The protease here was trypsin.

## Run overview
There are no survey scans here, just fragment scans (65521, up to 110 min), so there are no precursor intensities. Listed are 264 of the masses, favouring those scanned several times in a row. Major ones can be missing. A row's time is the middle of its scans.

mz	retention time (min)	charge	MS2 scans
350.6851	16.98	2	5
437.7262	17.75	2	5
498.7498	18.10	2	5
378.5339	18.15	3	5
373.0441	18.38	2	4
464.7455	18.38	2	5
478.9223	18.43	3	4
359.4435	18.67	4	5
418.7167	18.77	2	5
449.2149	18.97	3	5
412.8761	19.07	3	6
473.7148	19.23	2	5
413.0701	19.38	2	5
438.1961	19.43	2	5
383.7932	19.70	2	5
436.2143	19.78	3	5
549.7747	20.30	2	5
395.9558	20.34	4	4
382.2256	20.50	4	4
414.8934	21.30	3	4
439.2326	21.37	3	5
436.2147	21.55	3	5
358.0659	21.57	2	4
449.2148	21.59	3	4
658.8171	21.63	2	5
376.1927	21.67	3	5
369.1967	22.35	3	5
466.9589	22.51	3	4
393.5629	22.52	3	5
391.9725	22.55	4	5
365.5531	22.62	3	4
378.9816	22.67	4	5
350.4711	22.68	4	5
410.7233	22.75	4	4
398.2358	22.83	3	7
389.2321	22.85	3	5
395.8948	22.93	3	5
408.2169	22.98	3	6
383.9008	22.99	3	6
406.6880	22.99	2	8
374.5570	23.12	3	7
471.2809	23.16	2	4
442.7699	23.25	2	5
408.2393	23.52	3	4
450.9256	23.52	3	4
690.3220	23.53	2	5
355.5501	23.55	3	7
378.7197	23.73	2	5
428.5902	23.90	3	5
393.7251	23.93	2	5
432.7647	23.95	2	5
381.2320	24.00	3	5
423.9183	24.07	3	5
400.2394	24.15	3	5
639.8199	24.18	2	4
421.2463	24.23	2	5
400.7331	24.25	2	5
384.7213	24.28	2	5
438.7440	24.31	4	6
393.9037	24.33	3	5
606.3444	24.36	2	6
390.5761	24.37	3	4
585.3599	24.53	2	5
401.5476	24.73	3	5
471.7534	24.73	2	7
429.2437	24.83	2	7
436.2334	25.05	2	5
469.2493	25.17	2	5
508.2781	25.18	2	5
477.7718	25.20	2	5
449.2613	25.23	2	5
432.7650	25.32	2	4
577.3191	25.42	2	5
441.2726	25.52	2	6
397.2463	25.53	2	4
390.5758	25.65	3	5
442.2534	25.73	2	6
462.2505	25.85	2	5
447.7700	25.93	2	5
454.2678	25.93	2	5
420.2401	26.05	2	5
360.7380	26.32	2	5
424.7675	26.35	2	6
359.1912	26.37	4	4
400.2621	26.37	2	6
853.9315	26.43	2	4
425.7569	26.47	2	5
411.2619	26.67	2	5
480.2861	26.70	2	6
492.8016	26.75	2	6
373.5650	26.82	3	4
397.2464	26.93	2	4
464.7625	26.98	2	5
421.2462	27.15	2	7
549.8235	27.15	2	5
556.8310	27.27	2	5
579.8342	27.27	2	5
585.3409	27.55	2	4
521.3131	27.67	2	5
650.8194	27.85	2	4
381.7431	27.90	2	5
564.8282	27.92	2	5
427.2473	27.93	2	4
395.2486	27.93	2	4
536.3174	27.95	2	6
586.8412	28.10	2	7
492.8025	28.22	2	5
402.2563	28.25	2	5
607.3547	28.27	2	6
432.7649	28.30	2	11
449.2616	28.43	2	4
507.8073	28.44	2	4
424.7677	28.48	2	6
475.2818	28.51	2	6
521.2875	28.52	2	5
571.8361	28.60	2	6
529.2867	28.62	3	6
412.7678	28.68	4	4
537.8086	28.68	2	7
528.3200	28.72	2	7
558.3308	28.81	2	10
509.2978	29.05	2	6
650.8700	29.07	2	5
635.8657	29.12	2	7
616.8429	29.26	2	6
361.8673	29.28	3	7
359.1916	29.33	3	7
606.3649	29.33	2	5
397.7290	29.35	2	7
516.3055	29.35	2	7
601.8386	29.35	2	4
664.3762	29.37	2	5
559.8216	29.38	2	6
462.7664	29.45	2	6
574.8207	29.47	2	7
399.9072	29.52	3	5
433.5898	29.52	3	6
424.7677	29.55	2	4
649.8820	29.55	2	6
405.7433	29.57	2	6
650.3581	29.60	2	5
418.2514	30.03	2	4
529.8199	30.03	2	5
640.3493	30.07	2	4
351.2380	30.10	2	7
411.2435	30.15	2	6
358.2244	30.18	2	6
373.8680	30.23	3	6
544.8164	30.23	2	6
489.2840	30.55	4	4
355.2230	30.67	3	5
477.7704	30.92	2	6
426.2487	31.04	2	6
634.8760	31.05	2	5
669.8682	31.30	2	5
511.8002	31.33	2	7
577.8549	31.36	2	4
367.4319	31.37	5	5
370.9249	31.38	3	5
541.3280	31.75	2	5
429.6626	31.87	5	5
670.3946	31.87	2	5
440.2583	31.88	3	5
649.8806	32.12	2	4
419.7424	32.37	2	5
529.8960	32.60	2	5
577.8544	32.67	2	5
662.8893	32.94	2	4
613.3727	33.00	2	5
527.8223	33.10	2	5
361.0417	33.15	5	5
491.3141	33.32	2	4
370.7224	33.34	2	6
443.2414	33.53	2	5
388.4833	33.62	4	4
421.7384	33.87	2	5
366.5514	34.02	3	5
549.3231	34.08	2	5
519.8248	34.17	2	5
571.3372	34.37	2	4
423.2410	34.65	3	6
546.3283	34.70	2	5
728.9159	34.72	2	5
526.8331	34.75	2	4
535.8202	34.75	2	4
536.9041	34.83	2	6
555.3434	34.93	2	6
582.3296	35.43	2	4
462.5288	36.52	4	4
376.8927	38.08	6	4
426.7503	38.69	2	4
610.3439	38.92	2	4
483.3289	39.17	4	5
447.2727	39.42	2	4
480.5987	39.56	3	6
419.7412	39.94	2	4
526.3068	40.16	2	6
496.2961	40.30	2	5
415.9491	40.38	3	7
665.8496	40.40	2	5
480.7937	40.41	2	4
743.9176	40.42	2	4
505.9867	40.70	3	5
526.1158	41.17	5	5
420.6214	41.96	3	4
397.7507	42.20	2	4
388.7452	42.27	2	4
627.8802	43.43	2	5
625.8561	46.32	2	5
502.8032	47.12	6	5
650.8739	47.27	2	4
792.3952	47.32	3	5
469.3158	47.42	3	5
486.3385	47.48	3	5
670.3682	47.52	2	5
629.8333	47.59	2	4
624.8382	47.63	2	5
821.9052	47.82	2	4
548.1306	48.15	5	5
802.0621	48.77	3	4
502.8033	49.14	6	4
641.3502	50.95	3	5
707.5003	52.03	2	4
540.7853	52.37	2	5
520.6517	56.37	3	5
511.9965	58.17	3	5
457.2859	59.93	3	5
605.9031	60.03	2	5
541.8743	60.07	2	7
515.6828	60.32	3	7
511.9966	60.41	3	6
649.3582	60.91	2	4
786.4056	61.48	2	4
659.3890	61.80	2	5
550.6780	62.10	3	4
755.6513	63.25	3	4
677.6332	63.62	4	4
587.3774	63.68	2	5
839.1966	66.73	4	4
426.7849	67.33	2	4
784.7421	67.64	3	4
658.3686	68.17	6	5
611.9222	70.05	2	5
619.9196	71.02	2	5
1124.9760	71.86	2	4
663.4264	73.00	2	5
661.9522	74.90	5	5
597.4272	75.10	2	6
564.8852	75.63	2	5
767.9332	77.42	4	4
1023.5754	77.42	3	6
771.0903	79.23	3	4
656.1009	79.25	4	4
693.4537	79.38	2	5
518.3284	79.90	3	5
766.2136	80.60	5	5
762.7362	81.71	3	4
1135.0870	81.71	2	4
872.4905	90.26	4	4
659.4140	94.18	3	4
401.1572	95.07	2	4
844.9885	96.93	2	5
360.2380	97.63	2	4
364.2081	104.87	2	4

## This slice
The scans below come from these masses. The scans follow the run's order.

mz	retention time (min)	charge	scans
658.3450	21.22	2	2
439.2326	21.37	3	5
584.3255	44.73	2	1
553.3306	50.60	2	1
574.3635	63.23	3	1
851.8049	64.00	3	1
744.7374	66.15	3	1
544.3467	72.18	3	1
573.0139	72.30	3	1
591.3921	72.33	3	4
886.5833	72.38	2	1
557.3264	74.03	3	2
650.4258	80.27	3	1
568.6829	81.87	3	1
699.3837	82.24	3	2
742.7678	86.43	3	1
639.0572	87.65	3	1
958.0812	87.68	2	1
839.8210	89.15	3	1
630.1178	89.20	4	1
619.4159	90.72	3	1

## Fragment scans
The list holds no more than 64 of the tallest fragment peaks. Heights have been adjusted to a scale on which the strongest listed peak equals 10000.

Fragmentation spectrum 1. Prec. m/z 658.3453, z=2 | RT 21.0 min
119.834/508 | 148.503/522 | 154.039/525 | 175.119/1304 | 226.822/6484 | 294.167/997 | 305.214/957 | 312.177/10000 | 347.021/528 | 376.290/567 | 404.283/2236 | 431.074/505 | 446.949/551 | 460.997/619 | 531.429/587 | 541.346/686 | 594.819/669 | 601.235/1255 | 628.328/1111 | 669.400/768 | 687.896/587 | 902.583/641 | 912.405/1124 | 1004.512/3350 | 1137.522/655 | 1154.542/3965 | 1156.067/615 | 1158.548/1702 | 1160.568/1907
Fragment assignments: 312.177 -> y2 | 1004.512 -> b6 | 404.283 -> b1 | 175.119 -> y1 | 912.405 -> y7 | 294.167 -> y2-H2O | 305.214 -> cleaved tag | 669.400 -> b3 | 541.346 -> b2 | 376.290 -> a1
Assignment: [TMTpro]-VHQGYDHR
ID confidence: 98%
Also possible: -

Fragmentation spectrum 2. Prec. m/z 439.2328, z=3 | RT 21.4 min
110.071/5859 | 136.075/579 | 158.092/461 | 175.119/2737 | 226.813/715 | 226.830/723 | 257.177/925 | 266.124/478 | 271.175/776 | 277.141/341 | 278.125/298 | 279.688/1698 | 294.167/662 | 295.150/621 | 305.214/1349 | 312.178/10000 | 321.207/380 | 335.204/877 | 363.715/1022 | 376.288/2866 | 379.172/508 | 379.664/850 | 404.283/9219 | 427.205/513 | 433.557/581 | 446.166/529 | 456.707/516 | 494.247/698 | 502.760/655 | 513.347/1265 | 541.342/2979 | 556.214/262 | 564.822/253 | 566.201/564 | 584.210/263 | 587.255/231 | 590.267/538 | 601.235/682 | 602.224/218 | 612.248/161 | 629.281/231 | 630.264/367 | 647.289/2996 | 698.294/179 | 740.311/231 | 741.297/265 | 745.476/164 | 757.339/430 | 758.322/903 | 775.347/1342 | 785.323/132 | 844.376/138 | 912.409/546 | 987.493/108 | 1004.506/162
The same neutral mass as scan 1, in a different charge state and at about the same time. The peaks in common include scan 1's b1, b2, b6, y1, y2 and y7.
Fragment assignments: 312.178 -> y2 | 404.283 -> b1 | 110.071 -> H immonium | 647.289 -> y5 | 541.342 -> b2 | 376.288 -> a1 | 175.119 -> y1 | 305.214 -> cleaved tag | 775.347 -> y6 | 513.347 -> a2 | 363.715 -> b4(2+) | 758.322 -> y6-NH3 | 335.204 -> b3(2+) | 379.664 -> y6-NH3(2+) | 271.175 -> b2(2+) | 494.247 -> b6-NH3(2+) | 294.167 -> y2-H2O | 502.760 -> b6(2+) | 295.150 -> y2-NH3 | 433.557 -> parent-NH3(3+) | 136.075 -> Y immonium | 912.409 -> y7 | 590.267 -> y4 | 456.707 -> y7(2+) | 427.205 -> y3 | 379.172 -> y6-H2O(2+) | 266.124 -> int. HQ | 158.092 -> y1-NH3 | 757.339 -> y6-H2O | 630.264 -> y5-NH3 | 629.281 -> y5-H2O | 1004.506 -> b6 | 987.493 -> b6-NH3
Assignment: [TMTpro]-VHQGYDHR
ID confidence: 99%
Also possible: -

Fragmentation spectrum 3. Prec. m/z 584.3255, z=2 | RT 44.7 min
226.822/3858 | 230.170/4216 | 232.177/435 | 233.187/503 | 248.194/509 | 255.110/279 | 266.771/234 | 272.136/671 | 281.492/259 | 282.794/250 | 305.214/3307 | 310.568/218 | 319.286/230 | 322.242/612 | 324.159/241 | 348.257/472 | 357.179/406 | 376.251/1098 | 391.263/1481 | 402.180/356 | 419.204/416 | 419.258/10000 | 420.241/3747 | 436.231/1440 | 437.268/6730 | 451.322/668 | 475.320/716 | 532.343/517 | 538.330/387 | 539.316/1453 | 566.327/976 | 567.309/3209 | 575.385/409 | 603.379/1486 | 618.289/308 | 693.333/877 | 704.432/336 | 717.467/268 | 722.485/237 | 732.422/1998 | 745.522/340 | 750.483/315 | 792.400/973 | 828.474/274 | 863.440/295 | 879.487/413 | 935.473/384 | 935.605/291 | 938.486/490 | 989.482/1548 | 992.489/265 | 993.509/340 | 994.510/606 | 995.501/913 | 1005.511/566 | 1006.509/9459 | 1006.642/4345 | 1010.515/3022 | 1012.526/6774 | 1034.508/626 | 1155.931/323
Fragment assignments: 305.214 -> cleaved tag | 732.422 -> b5 | 603.379 -> b4 | 436.231 -> y3 | 376.251 -> b1 | 792.400 -> y7 | 693.333 -> y6 | 475.320 -> b2 | 272.136 -> y2-NH3 | 532.343 -> b3 | 348.257 -> a1 | 419.204 -> y3-NH3 | 879.487 -> b6 | 575.385 -> a4
Assignment: [TMTpro]-AVGAEFNR
ID confidence: 90%
Also possible: -

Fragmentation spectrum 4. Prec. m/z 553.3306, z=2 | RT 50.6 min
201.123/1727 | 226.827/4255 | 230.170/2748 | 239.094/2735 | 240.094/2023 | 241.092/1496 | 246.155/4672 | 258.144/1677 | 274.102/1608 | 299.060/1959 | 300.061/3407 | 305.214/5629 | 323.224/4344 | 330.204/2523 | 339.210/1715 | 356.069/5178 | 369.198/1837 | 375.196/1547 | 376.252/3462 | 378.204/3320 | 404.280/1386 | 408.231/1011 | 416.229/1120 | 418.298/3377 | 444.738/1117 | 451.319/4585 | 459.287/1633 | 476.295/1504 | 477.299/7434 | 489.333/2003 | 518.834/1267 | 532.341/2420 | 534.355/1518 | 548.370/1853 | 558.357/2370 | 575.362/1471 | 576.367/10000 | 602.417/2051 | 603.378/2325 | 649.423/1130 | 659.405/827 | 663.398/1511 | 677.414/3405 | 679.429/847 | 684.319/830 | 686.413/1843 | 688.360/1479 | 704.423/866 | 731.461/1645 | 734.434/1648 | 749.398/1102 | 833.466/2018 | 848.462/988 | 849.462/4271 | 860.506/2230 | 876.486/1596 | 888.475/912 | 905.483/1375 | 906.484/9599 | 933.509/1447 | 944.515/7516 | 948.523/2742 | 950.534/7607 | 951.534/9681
Fragment assignments: nothing assigned
Assignment: unassigned

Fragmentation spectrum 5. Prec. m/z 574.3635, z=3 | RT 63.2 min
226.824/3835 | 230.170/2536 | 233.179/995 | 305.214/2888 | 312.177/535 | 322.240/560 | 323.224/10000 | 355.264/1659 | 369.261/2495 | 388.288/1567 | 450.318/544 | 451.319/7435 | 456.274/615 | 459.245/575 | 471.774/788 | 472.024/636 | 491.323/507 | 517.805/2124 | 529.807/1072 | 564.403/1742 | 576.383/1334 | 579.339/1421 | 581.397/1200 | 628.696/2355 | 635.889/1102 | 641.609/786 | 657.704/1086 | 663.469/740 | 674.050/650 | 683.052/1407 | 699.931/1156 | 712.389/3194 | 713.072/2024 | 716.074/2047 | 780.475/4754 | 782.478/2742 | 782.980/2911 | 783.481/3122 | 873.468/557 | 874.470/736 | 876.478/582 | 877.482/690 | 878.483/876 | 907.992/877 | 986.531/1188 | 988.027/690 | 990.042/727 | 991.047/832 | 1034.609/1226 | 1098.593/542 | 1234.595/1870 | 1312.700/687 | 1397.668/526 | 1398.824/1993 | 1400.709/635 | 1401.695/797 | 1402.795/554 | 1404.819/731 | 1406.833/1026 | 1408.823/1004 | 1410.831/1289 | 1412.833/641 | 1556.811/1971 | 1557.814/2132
Fragment assignments: nothing assigned
Assignment: not identified

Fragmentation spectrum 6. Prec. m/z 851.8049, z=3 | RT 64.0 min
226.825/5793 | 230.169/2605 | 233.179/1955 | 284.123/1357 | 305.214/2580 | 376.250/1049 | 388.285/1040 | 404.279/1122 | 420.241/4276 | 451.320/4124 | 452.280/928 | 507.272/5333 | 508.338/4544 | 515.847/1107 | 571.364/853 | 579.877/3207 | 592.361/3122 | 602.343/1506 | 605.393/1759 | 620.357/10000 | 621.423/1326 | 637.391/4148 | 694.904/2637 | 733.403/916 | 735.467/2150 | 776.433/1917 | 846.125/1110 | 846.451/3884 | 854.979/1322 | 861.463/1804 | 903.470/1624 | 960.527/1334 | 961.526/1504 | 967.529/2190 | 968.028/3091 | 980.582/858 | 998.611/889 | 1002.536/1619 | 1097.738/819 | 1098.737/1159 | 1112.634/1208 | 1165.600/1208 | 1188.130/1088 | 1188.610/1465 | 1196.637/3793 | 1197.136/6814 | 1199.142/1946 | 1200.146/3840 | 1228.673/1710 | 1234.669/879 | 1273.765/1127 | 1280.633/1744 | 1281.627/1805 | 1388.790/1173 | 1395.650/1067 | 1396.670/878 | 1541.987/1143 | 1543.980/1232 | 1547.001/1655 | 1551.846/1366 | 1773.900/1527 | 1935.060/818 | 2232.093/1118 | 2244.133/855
Fragment assignments: 620.357 -> b3 | 507.272 -> b2 | 420.241 -> b1 | 637.391 -> y5(2+) | 451.320 -> y1 | 846.451 -> b5 | 579.877 -> y4(2+) | 592.361 -> a3 | 968.028 -> y11(2+)+i | 694.904 -> y6(2+) | 305.214 -> cleaved tag | 967.529 -> y11(2+) | 776.433 -> y7(2+) | 1281.627 -> b9+i | 1280.633 -> b9 | 903.470 -> b6 | 1002.536 -> b7 | 602.343 -> b3-H2O | 284.123 -> int. PEG | 1165.600 -> b8 | 1388.790 -> y6 | 1273.765 -> y5 | 846.125 -> parent-NH3(3+) | 515.847 -> y3(2+) | 1395.650 -> b10 | 571.364 -> y4-NH3(2+)
Assignment: [TMTpro]-DSLPEGVYN[Deamidated]DQFK[TMTpro]K[TMTpro]
ID confidence: 99%
Also possible: -

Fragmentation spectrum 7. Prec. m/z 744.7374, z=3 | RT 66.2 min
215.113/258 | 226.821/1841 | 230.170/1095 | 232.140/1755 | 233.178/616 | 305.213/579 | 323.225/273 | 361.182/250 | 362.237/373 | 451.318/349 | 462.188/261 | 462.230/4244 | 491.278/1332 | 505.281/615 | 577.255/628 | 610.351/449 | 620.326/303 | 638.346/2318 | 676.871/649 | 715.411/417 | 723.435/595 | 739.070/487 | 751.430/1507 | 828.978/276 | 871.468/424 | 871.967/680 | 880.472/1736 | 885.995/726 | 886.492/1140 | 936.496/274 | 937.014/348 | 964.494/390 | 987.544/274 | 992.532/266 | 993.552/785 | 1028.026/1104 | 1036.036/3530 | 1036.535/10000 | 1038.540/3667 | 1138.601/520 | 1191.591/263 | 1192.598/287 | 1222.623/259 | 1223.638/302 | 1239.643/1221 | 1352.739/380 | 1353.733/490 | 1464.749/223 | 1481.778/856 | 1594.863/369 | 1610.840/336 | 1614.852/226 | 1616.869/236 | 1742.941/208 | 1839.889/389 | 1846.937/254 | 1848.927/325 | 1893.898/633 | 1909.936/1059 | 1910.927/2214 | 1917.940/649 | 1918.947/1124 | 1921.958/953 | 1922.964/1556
Fragment assignments: 462.230 -> y4 | 638.346 -> b3 | 232.140 -> y2 | 880.472 -> b5 | 751.430 -> b4 | 491.278 -> b2 | 1239.643 -> y8 | 886.492 -> b10(2+)+i | 1481.778 -> y10 | 993.552 -> b6 | 885.995 -> b10(2+) | 871.967 -> y12(2+)+i | 676.871 -> y9(2+) | 577.255 -> y5 | 505.281 -> y6(2+) | 723.435 -> a4 | 305.213 -> cleaved tag | 1138.601 -> y7 | 1353.733 -> y9+i | 739.070 -> parent-NH3(3+) | 610.351 -> a3 | 871.468 -> y12(2+) | 1352.739 -> y9 | 362.237 -> b1 | 1594.863 -> y11 | 620.326 -> y8(2+) | 1223.638 -> b8 | 992.532 -> y6-NH3 | 1222.623 -> y8-NH3 | 215.113 -> y2-NH3 | 361.182 -> y3 | 1464.749 -> y10-NH3
Assignment: [TMTpro]-GEFIEITEK[TMTpro]DTEGR
ID confidence: 99%
Also possible: -

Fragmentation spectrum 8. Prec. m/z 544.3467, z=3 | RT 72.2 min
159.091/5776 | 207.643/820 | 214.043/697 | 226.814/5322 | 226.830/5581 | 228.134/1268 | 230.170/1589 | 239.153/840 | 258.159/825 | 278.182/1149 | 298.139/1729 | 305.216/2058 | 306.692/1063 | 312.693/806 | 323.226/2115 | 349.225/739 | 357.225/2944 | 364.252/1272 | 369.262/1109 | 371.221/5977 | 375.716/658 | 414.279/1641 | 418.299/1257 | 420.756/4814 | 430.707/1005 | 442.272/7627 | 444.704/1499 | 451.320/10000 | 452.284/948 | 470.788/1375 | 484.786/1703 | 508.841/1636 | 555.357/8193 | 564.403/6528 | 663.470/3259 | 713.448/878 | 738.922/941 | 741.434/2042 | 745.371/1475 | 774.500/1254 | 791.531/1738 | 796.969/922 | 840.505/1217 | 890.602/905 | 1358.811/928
Fragment assignments: 451.320 -> y1 | 555.357 -> b2 | 442.272 -> b1 | 564.403 -> y2 | 371.221 -> b3(2+) | 159.091 -> W immonium | 420.756 -> b4(2+) | 663.470 -> y3 | 305.216 -> cleaved tag | 741.434 -> b3 | 791.531 -> y4 | 484.786 -> b5(2+) | 414.279 -> a1 | 228.134 -> int. VQ | 774.500 -> y4-NH3 | 840.505 -> b4 | 278.182 -> b2(2+) | 890.602 -> y5
Assignment: [TMTpro]-HLWVQVIK[TMTpro]
ID confidence: 99%
Also possible: -

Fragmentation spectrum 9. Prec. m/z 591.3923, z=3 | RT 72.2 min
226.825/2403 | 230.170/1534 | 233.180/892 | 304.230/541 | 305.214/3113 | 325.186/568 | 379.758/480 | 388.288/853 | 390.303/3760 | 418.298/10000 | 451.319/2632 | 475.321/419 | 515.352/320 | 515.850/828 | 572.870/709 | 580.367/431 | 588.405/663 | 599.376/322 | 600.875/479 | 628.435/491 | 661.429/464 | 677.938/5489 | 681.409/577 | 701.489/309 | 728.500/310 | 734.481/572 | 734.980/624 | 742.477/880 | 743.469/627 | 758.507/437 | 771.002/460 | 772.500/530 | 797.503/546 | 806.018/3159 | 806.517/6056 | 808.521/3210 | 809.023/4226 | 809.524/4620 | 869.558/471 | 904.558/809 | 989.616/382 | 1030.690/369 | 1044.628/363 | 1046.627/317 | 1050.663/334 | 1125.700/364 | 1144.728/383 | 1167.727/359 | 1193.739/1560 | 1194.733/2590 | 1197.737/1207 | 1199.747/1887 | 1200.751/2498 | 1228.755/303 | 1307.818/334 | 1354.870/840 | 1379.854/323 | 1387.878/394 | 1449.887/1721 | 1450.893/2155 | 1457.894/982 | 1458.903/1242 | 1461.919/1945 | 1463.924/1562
Fragment assignments: 418.298 -> b1 | 677.938 -> y6(2+) | 390.303 -> a1 | 305.214 -> cleaved tag | 451.319 -> y1 | 742.477 -> b4 | 1354.870 -> y6 | 515.850 -> y3(2+) | 904.558 -> int. PLNFK[TMTpro] | 572.870 -> y4(2+) | 325.186 -> int. PLN | 628.435 -> b3 | 661.429 -> b6(2+) | 1144.728 -> y4 | 1030.690 -> y3 | 515.352 -> b2
Assignment: [TMTpro]-LPLNFK[TMTpro]K[TMTpro]
ID confidence: 95%
Also possible: -
Likely co-fragmented peptide: [TMTpro]-GLLIGM[Oxidation]GMTEK[TMTpro], 3+, precursor 592.01. Ions: 475.321 -> b2 | 588.405 -> b3 | 681.409 -> y3 | 701.489 -> b4 | 758.507 -> b5

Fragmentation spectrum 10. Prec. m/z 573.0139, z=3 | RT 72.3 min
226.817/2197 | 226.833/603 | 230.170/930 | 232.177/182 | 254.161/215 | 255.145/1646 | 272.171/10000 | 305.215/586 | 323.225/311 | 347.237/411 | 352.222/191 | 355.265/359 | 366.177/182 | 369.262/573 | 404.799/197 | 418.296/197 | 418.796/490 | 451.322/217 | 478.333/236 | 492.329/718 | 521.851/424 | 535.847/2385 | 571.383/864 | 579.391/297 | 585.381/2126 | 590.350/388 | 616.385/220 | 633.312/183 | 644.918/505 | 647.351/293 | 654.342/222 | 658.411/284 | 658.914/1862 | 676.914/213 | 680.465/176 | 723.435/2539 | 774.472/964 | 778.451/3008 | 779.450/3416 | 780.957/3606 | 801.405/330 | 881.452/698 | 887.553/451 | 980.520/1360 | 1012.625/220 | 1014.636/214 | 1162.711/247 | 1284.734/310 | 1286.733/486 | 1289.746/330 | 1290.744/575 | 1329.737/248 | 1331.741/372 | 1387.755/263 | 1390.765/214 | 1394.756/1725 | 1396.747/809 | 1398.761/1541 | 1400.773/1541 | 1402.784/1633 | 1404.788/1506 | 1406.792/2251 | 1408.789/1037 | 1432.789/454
Fragment assignments: 272.171 -> y2 | 723.435 -> b7(2+) | 535.847 -> b4(2+) | 585.381 -> b5(2+) | 658.914 -> b6(2+) | 255.145 -> y2-NH3 | 980.520 -> y8 | 492.329 -> b3(2+) | 881.452 -> y7 | 305.215 -> cleaved tag | 369.262 -> b1(2+) | 418.796 -> b2(2+) | 647.351 -> y5 | 254.161 -> y2-H2O
Assignment: [TMTpro]-K[TMTpro]VFSVFEPR
ID confidence: 99%
Also possible: -

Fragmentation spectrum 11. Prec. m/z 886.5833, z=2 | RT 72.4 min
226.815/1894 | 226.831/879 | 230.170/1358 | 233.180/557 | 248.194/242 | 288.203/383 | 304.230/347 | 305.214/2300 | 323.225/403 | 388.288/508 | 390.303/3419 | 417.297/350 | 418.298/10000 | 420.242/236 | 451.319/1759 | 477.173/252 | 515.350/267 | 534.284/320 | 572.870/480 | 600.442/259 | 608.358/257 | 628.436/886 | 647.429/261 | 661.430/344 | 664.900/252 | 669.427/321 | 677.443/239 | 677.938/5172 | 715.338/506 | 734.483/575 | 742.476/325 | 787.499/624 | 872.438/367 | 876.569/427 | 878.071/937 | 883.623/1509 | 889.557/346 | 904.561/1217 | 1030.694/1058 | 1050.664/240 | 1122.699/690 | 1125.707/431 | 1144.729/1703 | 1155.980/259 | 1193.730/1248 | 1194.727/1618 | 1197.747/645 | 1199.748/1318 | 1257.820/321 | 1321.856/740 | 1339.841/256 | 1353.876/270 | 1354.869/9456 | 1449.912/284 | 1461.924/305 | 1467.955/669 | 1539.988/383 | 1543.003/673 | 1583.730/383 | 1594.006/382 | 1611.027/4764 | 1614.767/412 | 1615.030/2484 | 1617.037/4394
The same neutral mass as scan 9, in a different charge state and at about the same time. Shared peaks include that scan's b4, b6(2+), y1, y3, y4, y4(2+), y6 and y6(2+).
Fragment assignments: 418.298 -> b1 | 1354.869 -> y6 | 677.938 -> y6(2+) | 390.303 -> a1 | 305.214 -> cleaved tag | 451.319 -> y1 | 1144.729 -> y4 | 883.623 -> y2 | 904.561 -> int. PLNFK[TMTpro] | 1030.694 -> y3 | 878.071 -> parent-NH3(2+) | 628.436 -> b3 | 1321.856 -> b6 | 572.870 -> y4(2+) | 661.430 -> b6(2+) | 742.476 -> b4 | 669.427 -> y6-NH3(2+) | 1257.820 -> y5 | 515.350 -> b2 | 600.442 -> a3
Assignment: [TMTpro]-LPLNFK[TMTpro]K[TMTpro]
ID confidence: 99%
Also possible: -

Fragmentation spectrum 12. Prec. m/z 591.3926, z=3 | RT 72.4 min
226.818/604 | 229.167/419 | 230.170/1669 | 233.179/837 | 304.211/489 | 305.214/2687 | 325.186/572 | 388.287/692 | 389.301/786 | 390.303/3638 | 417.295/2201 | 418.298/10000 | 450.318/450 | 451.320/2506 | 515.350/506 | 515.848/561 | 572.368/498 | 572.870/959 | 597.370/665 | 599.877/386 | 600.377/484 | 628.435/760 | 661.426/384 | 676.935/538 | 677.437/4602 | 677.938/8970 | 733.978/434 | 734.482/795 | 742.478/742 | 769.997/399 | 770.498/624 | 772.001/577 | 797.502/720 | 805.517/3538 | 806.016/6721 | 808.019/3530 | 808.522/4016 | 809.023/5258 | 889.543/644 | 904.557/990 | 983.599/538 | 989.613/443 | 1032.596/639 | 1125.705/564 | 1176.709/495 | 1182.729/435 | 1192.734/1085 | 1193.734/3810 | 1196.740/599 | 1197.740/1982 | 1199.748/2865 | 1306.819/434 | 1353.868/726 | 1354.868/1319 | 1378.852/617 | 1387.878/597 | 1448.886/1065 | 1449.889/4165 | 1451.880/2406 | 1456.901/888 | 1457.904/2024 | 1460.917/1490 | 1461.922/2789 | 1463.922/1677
Same precursor as scan 9 and at about the same time. Shared peaks include that scan's b3, b4, b6(2+), y1, y3(2+), y4(2+), y6 and y6(2+).
Fragment assignments: 418.298 -> b1 | 677.938 -> y6(2+) | 390.303 -> a1 | 305.214 -> cleaved tag | 451.320 -> y1 | 1354.868 -> y6 | 904.557 -> int. PLNFK[TMTpro] | 572.870 -> y4(2+) | 628.435 -> b3 | 742.478 -> b4 | 889.543 -> b5 | 325.186 -> int. PLN | 515.848 -> y3(2+) | 515.350 -> b2 | 661.426 -> b6(2+)
Assignment: [TMTpro]-LPLNFK[TMTpro]K[TMTpro]
ID confidence: 99%
Also possible: -

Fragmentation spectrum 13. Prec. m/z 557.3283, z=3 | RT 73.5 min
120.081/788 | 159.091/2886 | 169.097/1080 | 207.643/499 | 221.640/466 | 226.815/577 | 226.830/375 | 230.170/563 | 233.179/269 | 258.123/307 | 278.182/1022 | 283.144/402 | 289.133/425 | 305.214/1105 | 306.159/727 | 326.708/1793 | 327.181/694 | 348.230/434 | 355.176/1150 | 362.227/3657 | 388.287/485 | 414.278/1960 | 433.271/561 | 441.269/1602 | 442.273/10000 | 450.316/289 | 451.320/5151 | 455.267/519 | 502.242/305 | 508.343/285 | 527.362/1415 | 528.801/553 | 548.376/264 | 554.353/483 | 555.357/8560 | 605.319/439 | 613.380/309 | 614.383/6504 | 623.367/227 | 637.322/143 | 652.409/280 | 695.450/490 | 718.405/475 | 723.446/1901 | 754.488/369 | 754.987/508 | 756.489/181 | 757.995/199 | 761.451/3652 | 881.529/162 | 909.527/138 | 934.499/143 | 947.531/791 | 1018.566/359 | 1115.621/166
Fragment assignments: 442.273 -> b1 | 555.357 -> b2 | 614.383 -> y2 | 451.320 -> y1 | 362.227 -> b4(2+) | 761.451 -> y3 | 159.091 -> W immonium | 414.278 -> a1 | 723.446 -> b4 | 326.708 -> b3(2+) | 527.362 -> a2 | 355.176 -> int. PAW | 305.214 -> cleaved tag | 169.097 -> int. PA | 278.182 -> b2(2+) | 947.531 -> y4 | 120.081 -> F immonium | 528.801 -> b6(2+) | 455.267 -> b5(2+) | 695.450 -> a4 | 221.640 -> b1(2+) | 1018.566 -> y5 | 258.123 -> int. AW | 502.242 -> int. PAWF | 652.409 -> b3 | 1115.621 -> y6 | 881.529 -> a5 | 909.527 -> b5
Assignment: [TMTpro]-HIPAWFYK[TMTpro]
ID confidence: 99%
Also possible: -

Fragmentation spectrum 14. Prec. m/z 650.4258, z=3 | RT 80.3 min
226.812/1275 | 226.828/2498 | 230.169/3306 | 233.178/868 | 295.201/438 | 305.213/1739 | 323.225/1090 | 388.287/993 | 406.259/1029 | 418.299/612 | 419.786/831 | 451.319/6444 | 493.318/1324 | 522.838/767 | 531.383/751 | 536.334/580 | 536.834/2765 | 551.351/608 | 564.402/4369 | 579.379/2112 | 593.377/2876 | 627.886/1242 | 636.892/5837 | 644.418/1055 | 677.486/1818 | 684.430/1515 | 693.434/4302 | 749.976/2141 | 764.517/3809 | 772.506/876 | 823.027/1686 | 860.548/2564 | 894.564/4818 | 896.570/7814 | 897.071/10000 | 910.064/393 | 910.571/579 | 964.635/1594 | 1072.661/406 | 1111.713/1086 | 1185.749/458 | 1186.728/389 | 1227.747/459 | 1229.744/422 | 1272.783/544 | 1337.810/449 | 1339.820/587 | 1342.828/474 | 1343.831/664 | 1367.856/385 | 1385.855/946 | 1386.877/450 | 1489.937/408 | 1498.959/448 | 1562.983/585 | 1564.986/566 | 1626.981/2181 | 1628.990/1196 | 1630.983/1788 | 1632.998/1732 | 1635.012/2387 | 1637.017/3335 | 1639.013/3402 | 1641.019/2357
Fragment assignments: 451.319 -> y1 | 636.892 -> b6(2+) | 564.402 -> y2 | 693.434 -> b7(2+) | 764.517 -> y4 | 593.377 -> b5(2+) | 536.834 -> b4(2+) | 749.976 -> b8(2+) | 677.486 -> y3 | 305.213 -> cleaved tag | 964.635 -> y6 | 684.430 -> b7-H2O(2+) | 493.318 -> b3(2+) | 627.886 -> b6-H2O(2+) | 644.418 -> parent-H2O(3+) | 406.259 -> b1 | 1385.855 -> b7 | 772.506 -> y8(2+) | 419.786 -> b2(2+) | 1272.783 -> b6 | 1185.749 -> b5 | 1072.661 -> b4 | 1367.856 -> b7-H2O
Assignment: [TMTpro]-TK[TMTpro]FSLSLLK[TMTpro]
ID confidence: 99%
Also possible: -

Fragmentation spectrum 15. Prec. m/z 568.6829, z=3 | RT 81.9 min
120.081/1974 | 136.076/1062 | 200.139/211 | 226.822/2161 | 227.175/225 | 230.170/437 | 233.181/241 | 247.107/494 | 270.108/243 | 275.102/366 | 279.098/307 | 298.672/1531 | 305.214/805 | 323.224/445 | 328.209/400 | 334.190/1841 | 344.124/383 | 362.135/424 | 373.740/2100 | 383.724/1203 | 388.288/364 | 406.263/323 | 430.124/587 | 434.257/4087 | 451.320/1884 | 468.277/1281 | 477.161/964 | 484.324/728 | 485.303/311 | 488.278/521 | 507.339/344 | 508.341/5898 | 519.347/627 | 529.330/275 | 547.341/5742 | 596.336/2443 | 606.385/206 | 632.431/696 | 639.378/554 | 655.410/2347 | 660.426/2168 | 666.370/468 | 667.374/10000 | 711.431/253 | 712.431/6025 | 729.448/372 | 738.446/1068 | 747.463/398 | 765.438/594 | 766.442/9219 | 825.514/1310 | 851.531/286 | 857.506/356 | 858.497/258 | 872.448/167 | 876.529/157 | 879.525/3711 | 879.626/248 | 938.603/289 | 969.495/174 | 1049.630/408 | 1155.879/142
Fragment assignments: 667.374 -> b3 | 766.442 -> b4 | 712.431 -> y4 | 508.341 -> y2 | 879.525 -> b5 | 596.336 -> b2 | 655.410 -> y3 | 120.081 -> F immonium | 451.320 -> y1 | 825.514 -> y5 | 468.277 -> b1 | 738.446 -> a4 | 136.076 -> Y immonium | 305.214 -> cleaved tag | 639.378 -> a3 | 1049.630 -> b7 | 328.209 -> y3(2+) | 938.603 -> y6 | 851.531 -> a5 | 227.175 -> int. II
Assignment: [TMTpro]-YQAVIIGFGK[TMTpro]
ID confidence: 99%
Also possible: -
Likely co-fragmented peptide: [TMTpro]-ELLSQYDFPGDDTPIVR, 4+, precursor 568.05. Ions: 484.324 -> y4 | 547.341 -> b2 | 660.426 -> b3 | 872.448 -> y8 | 969.495 -> y9

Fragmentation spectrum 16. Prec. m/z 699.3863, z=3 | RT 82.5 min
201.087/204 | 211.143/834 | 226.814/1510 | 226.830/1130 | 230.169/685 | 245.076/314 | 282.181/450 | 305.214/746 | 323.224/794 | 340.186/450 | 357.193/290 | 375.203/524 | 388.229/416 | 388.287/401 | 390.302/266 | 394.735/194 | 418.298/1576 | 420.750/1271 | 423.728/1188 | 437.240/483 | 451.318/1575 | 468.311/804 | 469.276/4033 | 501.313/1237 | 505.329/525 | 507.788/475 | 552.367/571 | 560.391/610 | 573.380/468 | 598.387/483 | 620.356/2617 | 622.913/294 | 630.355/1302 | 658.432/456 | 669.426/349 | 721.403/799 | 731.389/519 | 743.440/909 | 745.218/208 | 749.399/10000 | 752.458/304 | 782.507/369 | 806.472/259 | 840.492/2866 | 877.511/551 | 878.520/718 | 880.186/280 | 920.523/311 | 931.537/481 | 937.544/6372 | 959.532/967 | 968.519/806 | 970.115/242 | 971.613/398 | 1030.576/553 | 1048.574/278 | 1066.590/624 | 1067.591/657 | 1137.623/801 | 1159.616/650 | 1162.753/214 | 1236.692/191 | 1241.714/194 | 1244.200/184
Fragment assignments: 749.399 -> b4 | 937.544 -> y9 | 469.276 -> y9(2+) | 840.492 -> y8 | 620.356 -> b3 | 418.298 -> b1 | 630.355 -> y6 | 420.750 -> y8(2+) | 501.313 -> y5 | 959.532 -> b6 | 743.440 -> y7 | 211.143 -> int. PL | 1137.623 -> y11 | 721.403 -> a4 | 305.214 -> cleaved tag | 1067.591 -> y10+i | 1159.616 -> b8 | 1066.590 -> y10 | 1030.576 -> b7 | 505.329 -> b2 | 731.389 -> b4-H2O | 437.240 -> int. EPPL | 931.537 -> a6 | 282.181 -> int. PLA | 340.186 -> int. EPL | 388.229 -> y4 | 245.076 -> int. DE | 920.523 -> y9-NH3 | 1048.574 -> y10-H2O | 390.302 -> a1 | 201.087 -> int. AE
Assignment: [TMTpro]-LSDEPLAEPPLELAAAR
ID confidence: 90%
Also possible: -

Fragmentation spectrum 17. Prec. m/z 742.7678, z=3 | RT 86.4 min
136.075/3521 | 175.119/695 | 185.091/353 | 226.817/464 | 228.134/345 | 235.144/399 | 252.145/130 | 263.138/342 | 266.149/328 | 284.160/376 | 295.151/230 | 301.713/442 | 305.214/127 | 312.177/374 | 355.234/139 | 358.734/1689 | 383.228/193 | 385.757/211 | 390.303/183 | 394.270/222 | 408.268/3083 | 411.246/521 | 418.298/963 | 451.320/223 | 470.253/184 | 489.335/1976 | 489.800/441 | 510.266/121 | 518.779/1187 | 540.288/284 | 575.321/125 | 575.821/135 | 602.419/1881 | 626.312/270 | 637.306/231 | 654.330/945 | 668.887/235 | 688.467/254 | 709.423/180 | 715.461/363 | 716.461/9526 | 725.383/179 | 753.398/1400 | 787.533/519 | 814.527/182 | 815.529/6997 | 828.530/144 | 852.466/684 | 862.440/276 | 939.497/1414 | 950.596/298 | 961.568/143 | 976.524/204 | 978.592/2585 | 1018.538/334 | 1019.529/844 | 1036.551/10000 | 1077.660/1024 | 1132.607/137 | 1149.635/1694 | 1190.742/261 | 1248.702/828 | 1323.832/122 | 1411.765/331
Fragment assignments: 1036.551 -> y9 | 716.461 -> b4 | 815.529 -> b5 | 136.075 -> Y immonium | 978.592 -> b6 | 489.335 -> b2 | 602.419 -> b3 | 1149.635 -> y10 | 939.497 -> y8 | 753.398 -> y6 | 518.779 -> y9(2+) | 1077.660 -> b7 | 418.298 -> b1 | 654.330 -> y5 | 1019.529 -> y9-NH3 | 1248.702 -> y11 | 175.119 -> y1 | 852.466 -> y7 | 411.246 -> y3 | 787.533 -> a5 | 235.144 -> int. VY-CO | 284.160 -> int. PSV | 312.177 -> y2 | 185.091 -> int. PS | 228.134 -> int. LN | 263.138 -> int. VY | 1018.538 -> y9-H2O | 1411.765 -> y12 | 266.149 -> int. PSV-H2O | 950.596 -> a6 | 540.288 -> y4 | 626.312 -> int. PSVVNE | 1190.742 -> b8 | 688.467 -> a4 | 637.306 -> y5-NH3 | 295.151 -> y2-NH3 | 383.228 -> int. PSVV | 470.253 -> y8(2+) | 390.303 -> a1 | 961.568 -> b6-NH3 | 1132.607 -> y10-NH3 | 575.821 -> y10(2+)+i | 305.214 -> cleaved tag | 575.321 -> y10(2+) | 510.266 -> y9-NH3(2+)
Assignment: [TMTpro]-LALNVYVLPSVVNEVHR
ID confidence: 99%
Also possible: -

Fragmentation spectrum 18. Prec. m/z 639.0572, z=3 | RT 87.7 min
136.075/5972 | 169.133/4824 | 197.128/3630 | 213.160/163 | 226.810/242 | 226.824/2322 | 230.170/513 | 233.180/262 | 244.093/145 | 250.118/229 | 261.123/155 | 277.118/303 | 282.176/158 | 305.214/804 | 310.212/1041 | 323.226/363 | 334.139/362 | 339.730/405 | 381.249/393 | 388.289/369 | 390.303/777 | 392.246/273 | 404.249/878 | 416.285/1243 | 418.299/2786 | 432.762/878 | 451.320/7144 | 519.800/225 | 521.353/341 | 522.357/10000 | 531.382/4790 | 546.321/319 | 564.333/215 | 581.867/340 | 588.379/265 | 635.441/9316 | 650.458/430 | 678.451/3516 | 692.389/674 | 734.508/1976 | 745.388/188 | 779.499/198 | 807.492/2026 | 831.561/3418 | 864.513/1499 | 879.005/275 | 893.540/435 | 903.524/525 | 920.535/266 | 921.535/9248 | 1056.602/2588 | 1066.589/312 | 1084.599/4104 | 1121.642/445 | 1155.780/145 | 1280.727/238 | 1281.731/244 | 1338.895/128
Fragment assignments: 522.357 -> y2 | 635.441 -> y3 | 921.535 -> b6 | 451.320 -> y1 | 136.075 -> Y immonium | 169.133 -> int. PV-CO | 531.382 -> b2 | 1084.599 -> b7 | 197.128 -> int. PV | 678.451 -> b3 | 831.561 -> y5 | 418.299 -> b1 | 1056.602 -> a7 | 807.492 -> b4 | 734.508 -> y4 | 864.513 -> b5 | 416.285 -> y5(2+) | 310.212 -> int. PVL | 305.214 -> cleaved tag | 390.303 -> a1 | 903.524 -> b6-H2O | 893.540 -> a6 | 650.458 -> a3 | 381.249 -> int. PVLA | 334.139 -> int. FEG | 546.321 -> y8-NH3(2+) | 1066.589 -> b7-H2O | 277.118 -> int. FE | 1281.731 -> b9+i | 1280.727 -> b9 | 779.499 -> a4 | 213.160 -> int. VL | 261.123 -> int. YP | 244.093 -> int. EGG
Assignment: [TMTpro]-LLFEGGYPVLAK[TMTpro]
ID confidence: 99%
Also possible: -

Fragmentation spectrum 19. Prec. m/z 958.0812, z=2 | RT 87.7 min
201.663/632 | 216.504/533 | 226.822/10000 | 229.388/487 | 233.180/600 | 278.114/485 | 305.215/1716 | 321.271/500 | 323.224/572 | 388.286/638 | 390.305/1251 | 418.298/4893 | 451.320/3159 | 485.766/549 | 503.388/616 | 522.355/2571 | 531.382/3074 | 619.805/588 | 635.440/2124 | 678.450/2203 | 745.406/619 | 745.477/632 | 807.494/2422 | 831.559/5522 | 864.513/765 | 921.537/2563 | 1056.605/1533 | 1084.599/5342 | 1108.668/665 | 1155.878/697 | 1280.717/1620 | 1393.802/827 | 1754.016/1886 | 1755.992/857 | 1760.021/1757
The same neutral mass as scan 18, at another charge and at about the same time. Shared peaks include scan 18's b5, b6, b7, b9, y1, y2, y3 and y5.
Fragment assignments: 831.559 -> y5 | 1084.599 -> b7 | 418.298 -> b1 | 451.320 -> y1 | 531.382 -> b2 | 522.355 -> y2 | 921.537 -> b6 | 807.494 -> b4 | 678.450 -> b3 | 635.440 -> y3 | 305.215 -> cleaved tag | 1280.717 -> b9 | 1056.605 -> a7 | 390.305 -> a1 | 1393.802 -> b10 | 864.513 -> b5 | 1108.668 -> y8 | 503.388 -> a2 | 278.114 -> int. GGY
Assignment: [TMTpro]-LLFEGGYPVLAK[TMTpro]
ID confidence: 99%
Also possible: -

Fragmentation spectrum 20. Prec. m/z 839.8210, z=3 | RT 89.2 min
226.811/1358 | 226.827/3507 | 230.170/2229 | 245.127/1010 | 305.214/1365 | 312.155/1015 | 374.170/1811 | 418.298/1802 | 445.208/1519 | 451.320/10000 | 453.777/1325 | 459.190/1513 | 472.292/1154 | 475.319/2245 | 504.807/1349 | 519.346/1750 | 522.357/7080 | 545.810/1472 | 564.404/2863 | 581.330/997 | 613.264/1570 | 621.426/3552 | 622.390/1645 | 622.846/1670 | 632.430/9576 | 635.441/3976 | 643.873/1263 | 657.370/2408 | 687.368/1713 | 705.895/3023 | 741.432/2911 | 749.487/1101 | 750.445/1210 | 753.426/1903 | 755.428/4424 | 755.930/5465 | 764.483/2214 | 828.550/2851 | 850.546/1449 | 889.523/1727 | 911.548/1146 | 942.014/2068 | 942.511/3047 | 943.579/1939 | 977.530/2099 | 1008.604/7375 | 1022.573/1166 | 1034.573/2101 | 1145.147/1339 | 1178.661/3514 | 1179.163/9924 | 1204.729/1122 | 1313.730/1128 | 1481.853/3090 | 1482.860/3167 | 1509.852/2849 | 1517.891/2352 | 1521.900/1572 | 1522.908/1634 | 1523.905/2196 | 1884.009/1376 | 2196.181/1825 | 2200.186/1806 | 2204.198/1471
Fragment assignments: 451.320 -> y1 | 1008.604 -> y6 | 755.930 -> b10(2+)+i | 755.428 -> b10(2+) | 635.441 -> y3 | 1482.860 -> a10+i | 1481.853 -> a10 | 942.511 -> b13(2+)+i | 705.895 -> b9(2+) | 564.404 -> y2 | 1509.852 -> b10 | 657.370 -> b8(2+) | 475.319 -> b2 | 764.483 -> y4 | 977.530 -> b14(2+) | 942.014 -> b13(2+) | 374.170 -> int. PFE | 889.523 -> b5-NH3 | 622.390 -> b3 | 445.208 -> int. PFEA | 305.214 -> cleaved tag | 504.807 -> y6(2+) | 453.777 -> b5(2+) | 750.445 -> b4 | 911.548 -> y5 | 1313.730 -> b8 | 1204.729 -> y8
Assignment: [TMTpro]-GIFQRPYFPVPFEALK[TMTpro]
ID confidence: 98%
Also possible: -
Likely co-fragmented peptide: [TMTpro]-LTIPVDM[Oxidation]ATEFMTQVAK[TMTpro], 3+, precursor 840.46. Ions: 519.346 -> b2 | 522.357 -> y2 | 621.426 -> y3 | 632.430 -> b3 | 749.487 -> y4 | 828.550 -> b5 | 943.579 -> b6

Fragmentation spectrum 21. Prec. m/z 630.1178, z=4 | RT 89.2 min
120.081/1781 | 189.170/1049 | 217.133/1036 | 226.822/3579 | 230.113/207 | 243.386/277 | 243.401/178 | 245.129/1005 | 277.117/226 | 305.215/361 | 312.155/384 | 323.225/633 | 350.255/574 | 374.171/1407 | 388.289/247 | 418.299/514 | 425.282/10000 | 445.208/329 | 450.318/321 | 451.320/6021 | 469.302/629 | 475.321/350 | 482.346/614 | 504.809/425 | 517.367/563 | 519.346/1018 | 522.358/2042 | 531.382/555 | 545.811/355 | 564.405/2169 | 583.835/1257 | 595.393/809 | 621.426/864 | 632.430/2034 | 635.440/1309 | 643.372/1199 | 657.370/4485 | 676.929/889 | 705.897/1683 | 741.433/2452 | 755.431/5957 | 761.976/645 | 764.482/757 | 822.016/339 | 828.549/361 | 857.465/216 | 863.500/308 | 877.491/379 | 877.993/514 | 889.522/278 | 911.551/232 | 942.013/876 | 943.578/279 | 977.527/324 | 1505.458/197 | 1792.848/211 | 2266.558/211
Same neutral mass as scan 20, in a different charge state and at about the same time. Recurring here: that scan's b13(2+), b14(2+), y1, y2, y3, y4, y5 and y6(2+).
Fragment assignments: 451.320 -> y1 | 755.431 -> b10(2+) | 657.370 -> b8(2+) | 564.405 -> y2 | 120.081 -> F immonium | 705.897 -> b9(2+) | 374.171 -> int. PFE | 635.440 -> y3 | 583.835 -> b7(2+) | 217.133 -> int. FP-CO | 245.129 -> int. FP | 942.013 -> b13(2+) | 764.482 -> y4 | 877.993 -> b12(2+)+i | 504.809 -> y6(2+) | 877.491 -> b12(2+) | 305.215 -> cleaved tag | 475.321 -> b2 | 445.208 -> int. PFEA | 977.527 -> b14(2+) | 889.522 -> b5-NH3 | 911.551 -> y5 | 277.117 -> int. FE
Assignment: [TMTpro]-GIFQRPYFPVPFEALK[TMTpro]
ID confidence: 98%
Also possible: -

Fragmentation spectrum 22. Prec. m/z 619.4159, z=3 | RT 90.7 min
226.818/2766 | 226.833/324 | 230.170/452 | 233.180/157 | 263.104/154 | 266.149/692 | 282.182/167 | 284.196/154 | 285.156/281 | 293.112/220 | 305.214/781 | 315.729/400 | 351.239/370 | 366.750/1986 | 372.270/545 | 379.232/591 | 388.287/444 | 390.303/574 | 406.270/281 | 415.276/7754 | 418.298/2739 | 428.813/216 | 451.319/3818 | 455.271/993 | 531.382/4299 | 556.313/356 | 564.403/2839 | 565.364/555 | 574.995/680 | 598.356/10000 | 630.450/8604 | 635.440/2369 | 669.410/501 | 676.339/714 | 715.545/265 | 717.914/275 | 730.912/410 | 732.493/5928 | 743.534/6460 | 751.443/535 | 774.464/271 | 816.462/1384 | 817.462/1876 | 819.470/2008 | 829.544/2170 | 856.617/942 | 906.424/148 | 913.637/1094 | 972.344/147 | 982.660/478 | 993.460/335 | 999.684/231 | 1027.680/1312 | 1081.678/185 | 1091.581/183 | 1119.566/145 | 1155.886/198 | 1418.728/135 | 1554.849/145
Fragment assignments: 630.450 -> b3 | 415.276 -> y5(2+) | 743.534 -> b4 | 732.493 -> y4 | 531.382 -> b2 | 451.319 -> y1 | 564.403 -> y2 | 418.298 -> b1 | 635.440 -> y3 | 829.544 -> y5 | 366.750 -> y4(2+) | 1027.680 -> b7 | 913.637 -> b6 | 856.617 -> b5 | 305.214 -> cleaved tag | 266.149 -> int. PPA | 379.232 -> int. PPAL | 390.303 -> a1 | 285.156 -> int. LGN | 999.684 -> a7 | 282.182 -> int. PAL | 284.196 -> int. ILG
Assignment: [TMTpro]-LLVILGNPPALK[TMTpro]
ID confidence: 90%
Also possible: -

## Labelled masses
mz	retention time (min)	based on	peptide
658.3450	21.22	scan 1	[TMTpro]-VHQGYDHR
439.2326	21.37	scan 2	[TMTpro]-VHQGYDHR
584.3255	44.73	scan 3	[TMTpro]-AVGAEFNR
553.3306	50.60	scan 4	unlabelled
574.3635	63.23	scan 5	unlabelled
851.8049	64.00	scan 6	[TMTpro]-DSLPEGVYN[Deamidated]DQFK[TMTpro]K[TMTpro]
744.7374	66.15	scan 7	[TMTpro]-GEFIEITEK[TMTpro]DTEGR
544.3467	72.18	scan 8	[TMTpro]-HLWVQVIK[TMTpro]
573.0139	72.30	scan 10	[TMTpro]-K[TMTpro]VFSVFEPR
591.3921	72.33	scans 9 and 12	[TMTpro]-LPLNFK[TMTpro]K[TMTpro]
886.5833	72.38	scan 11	[TMTpro]-LPLNFK[TMTpro]K[TMTpro]
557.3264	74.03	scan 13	[TMTpro]-HIPAWFYK[TMTpro]
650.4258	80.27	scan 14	[TMTpro]-TK[TMTpro]FSLSLLK[TMTpro]
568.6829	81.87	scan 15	[TMTpro]-YQAVIIGFGK[TMTpro]
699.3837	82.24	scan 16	[TMTpro]-LSDEPLAEPPLELAAAR
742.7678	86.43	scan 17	[TMTpro]-LALNVYVLPSVVNEVHR
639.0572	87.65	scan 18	[TMTpro]-LLFEGGYPVLAK[TMTpro]
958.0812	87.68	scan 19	[TMTpro]-LLFEGGYPVLAK[TMTpro]
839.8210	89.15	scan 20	[TMTpro]-GIFQRPYFPVPFEALK[TMTpro]
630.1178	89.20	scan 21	[TMTpro]-GIFQRPYFPVPFEALK[TMTpro]
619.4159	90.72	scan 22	[TMTpro]-LLVILGNPPALK[TMTpro]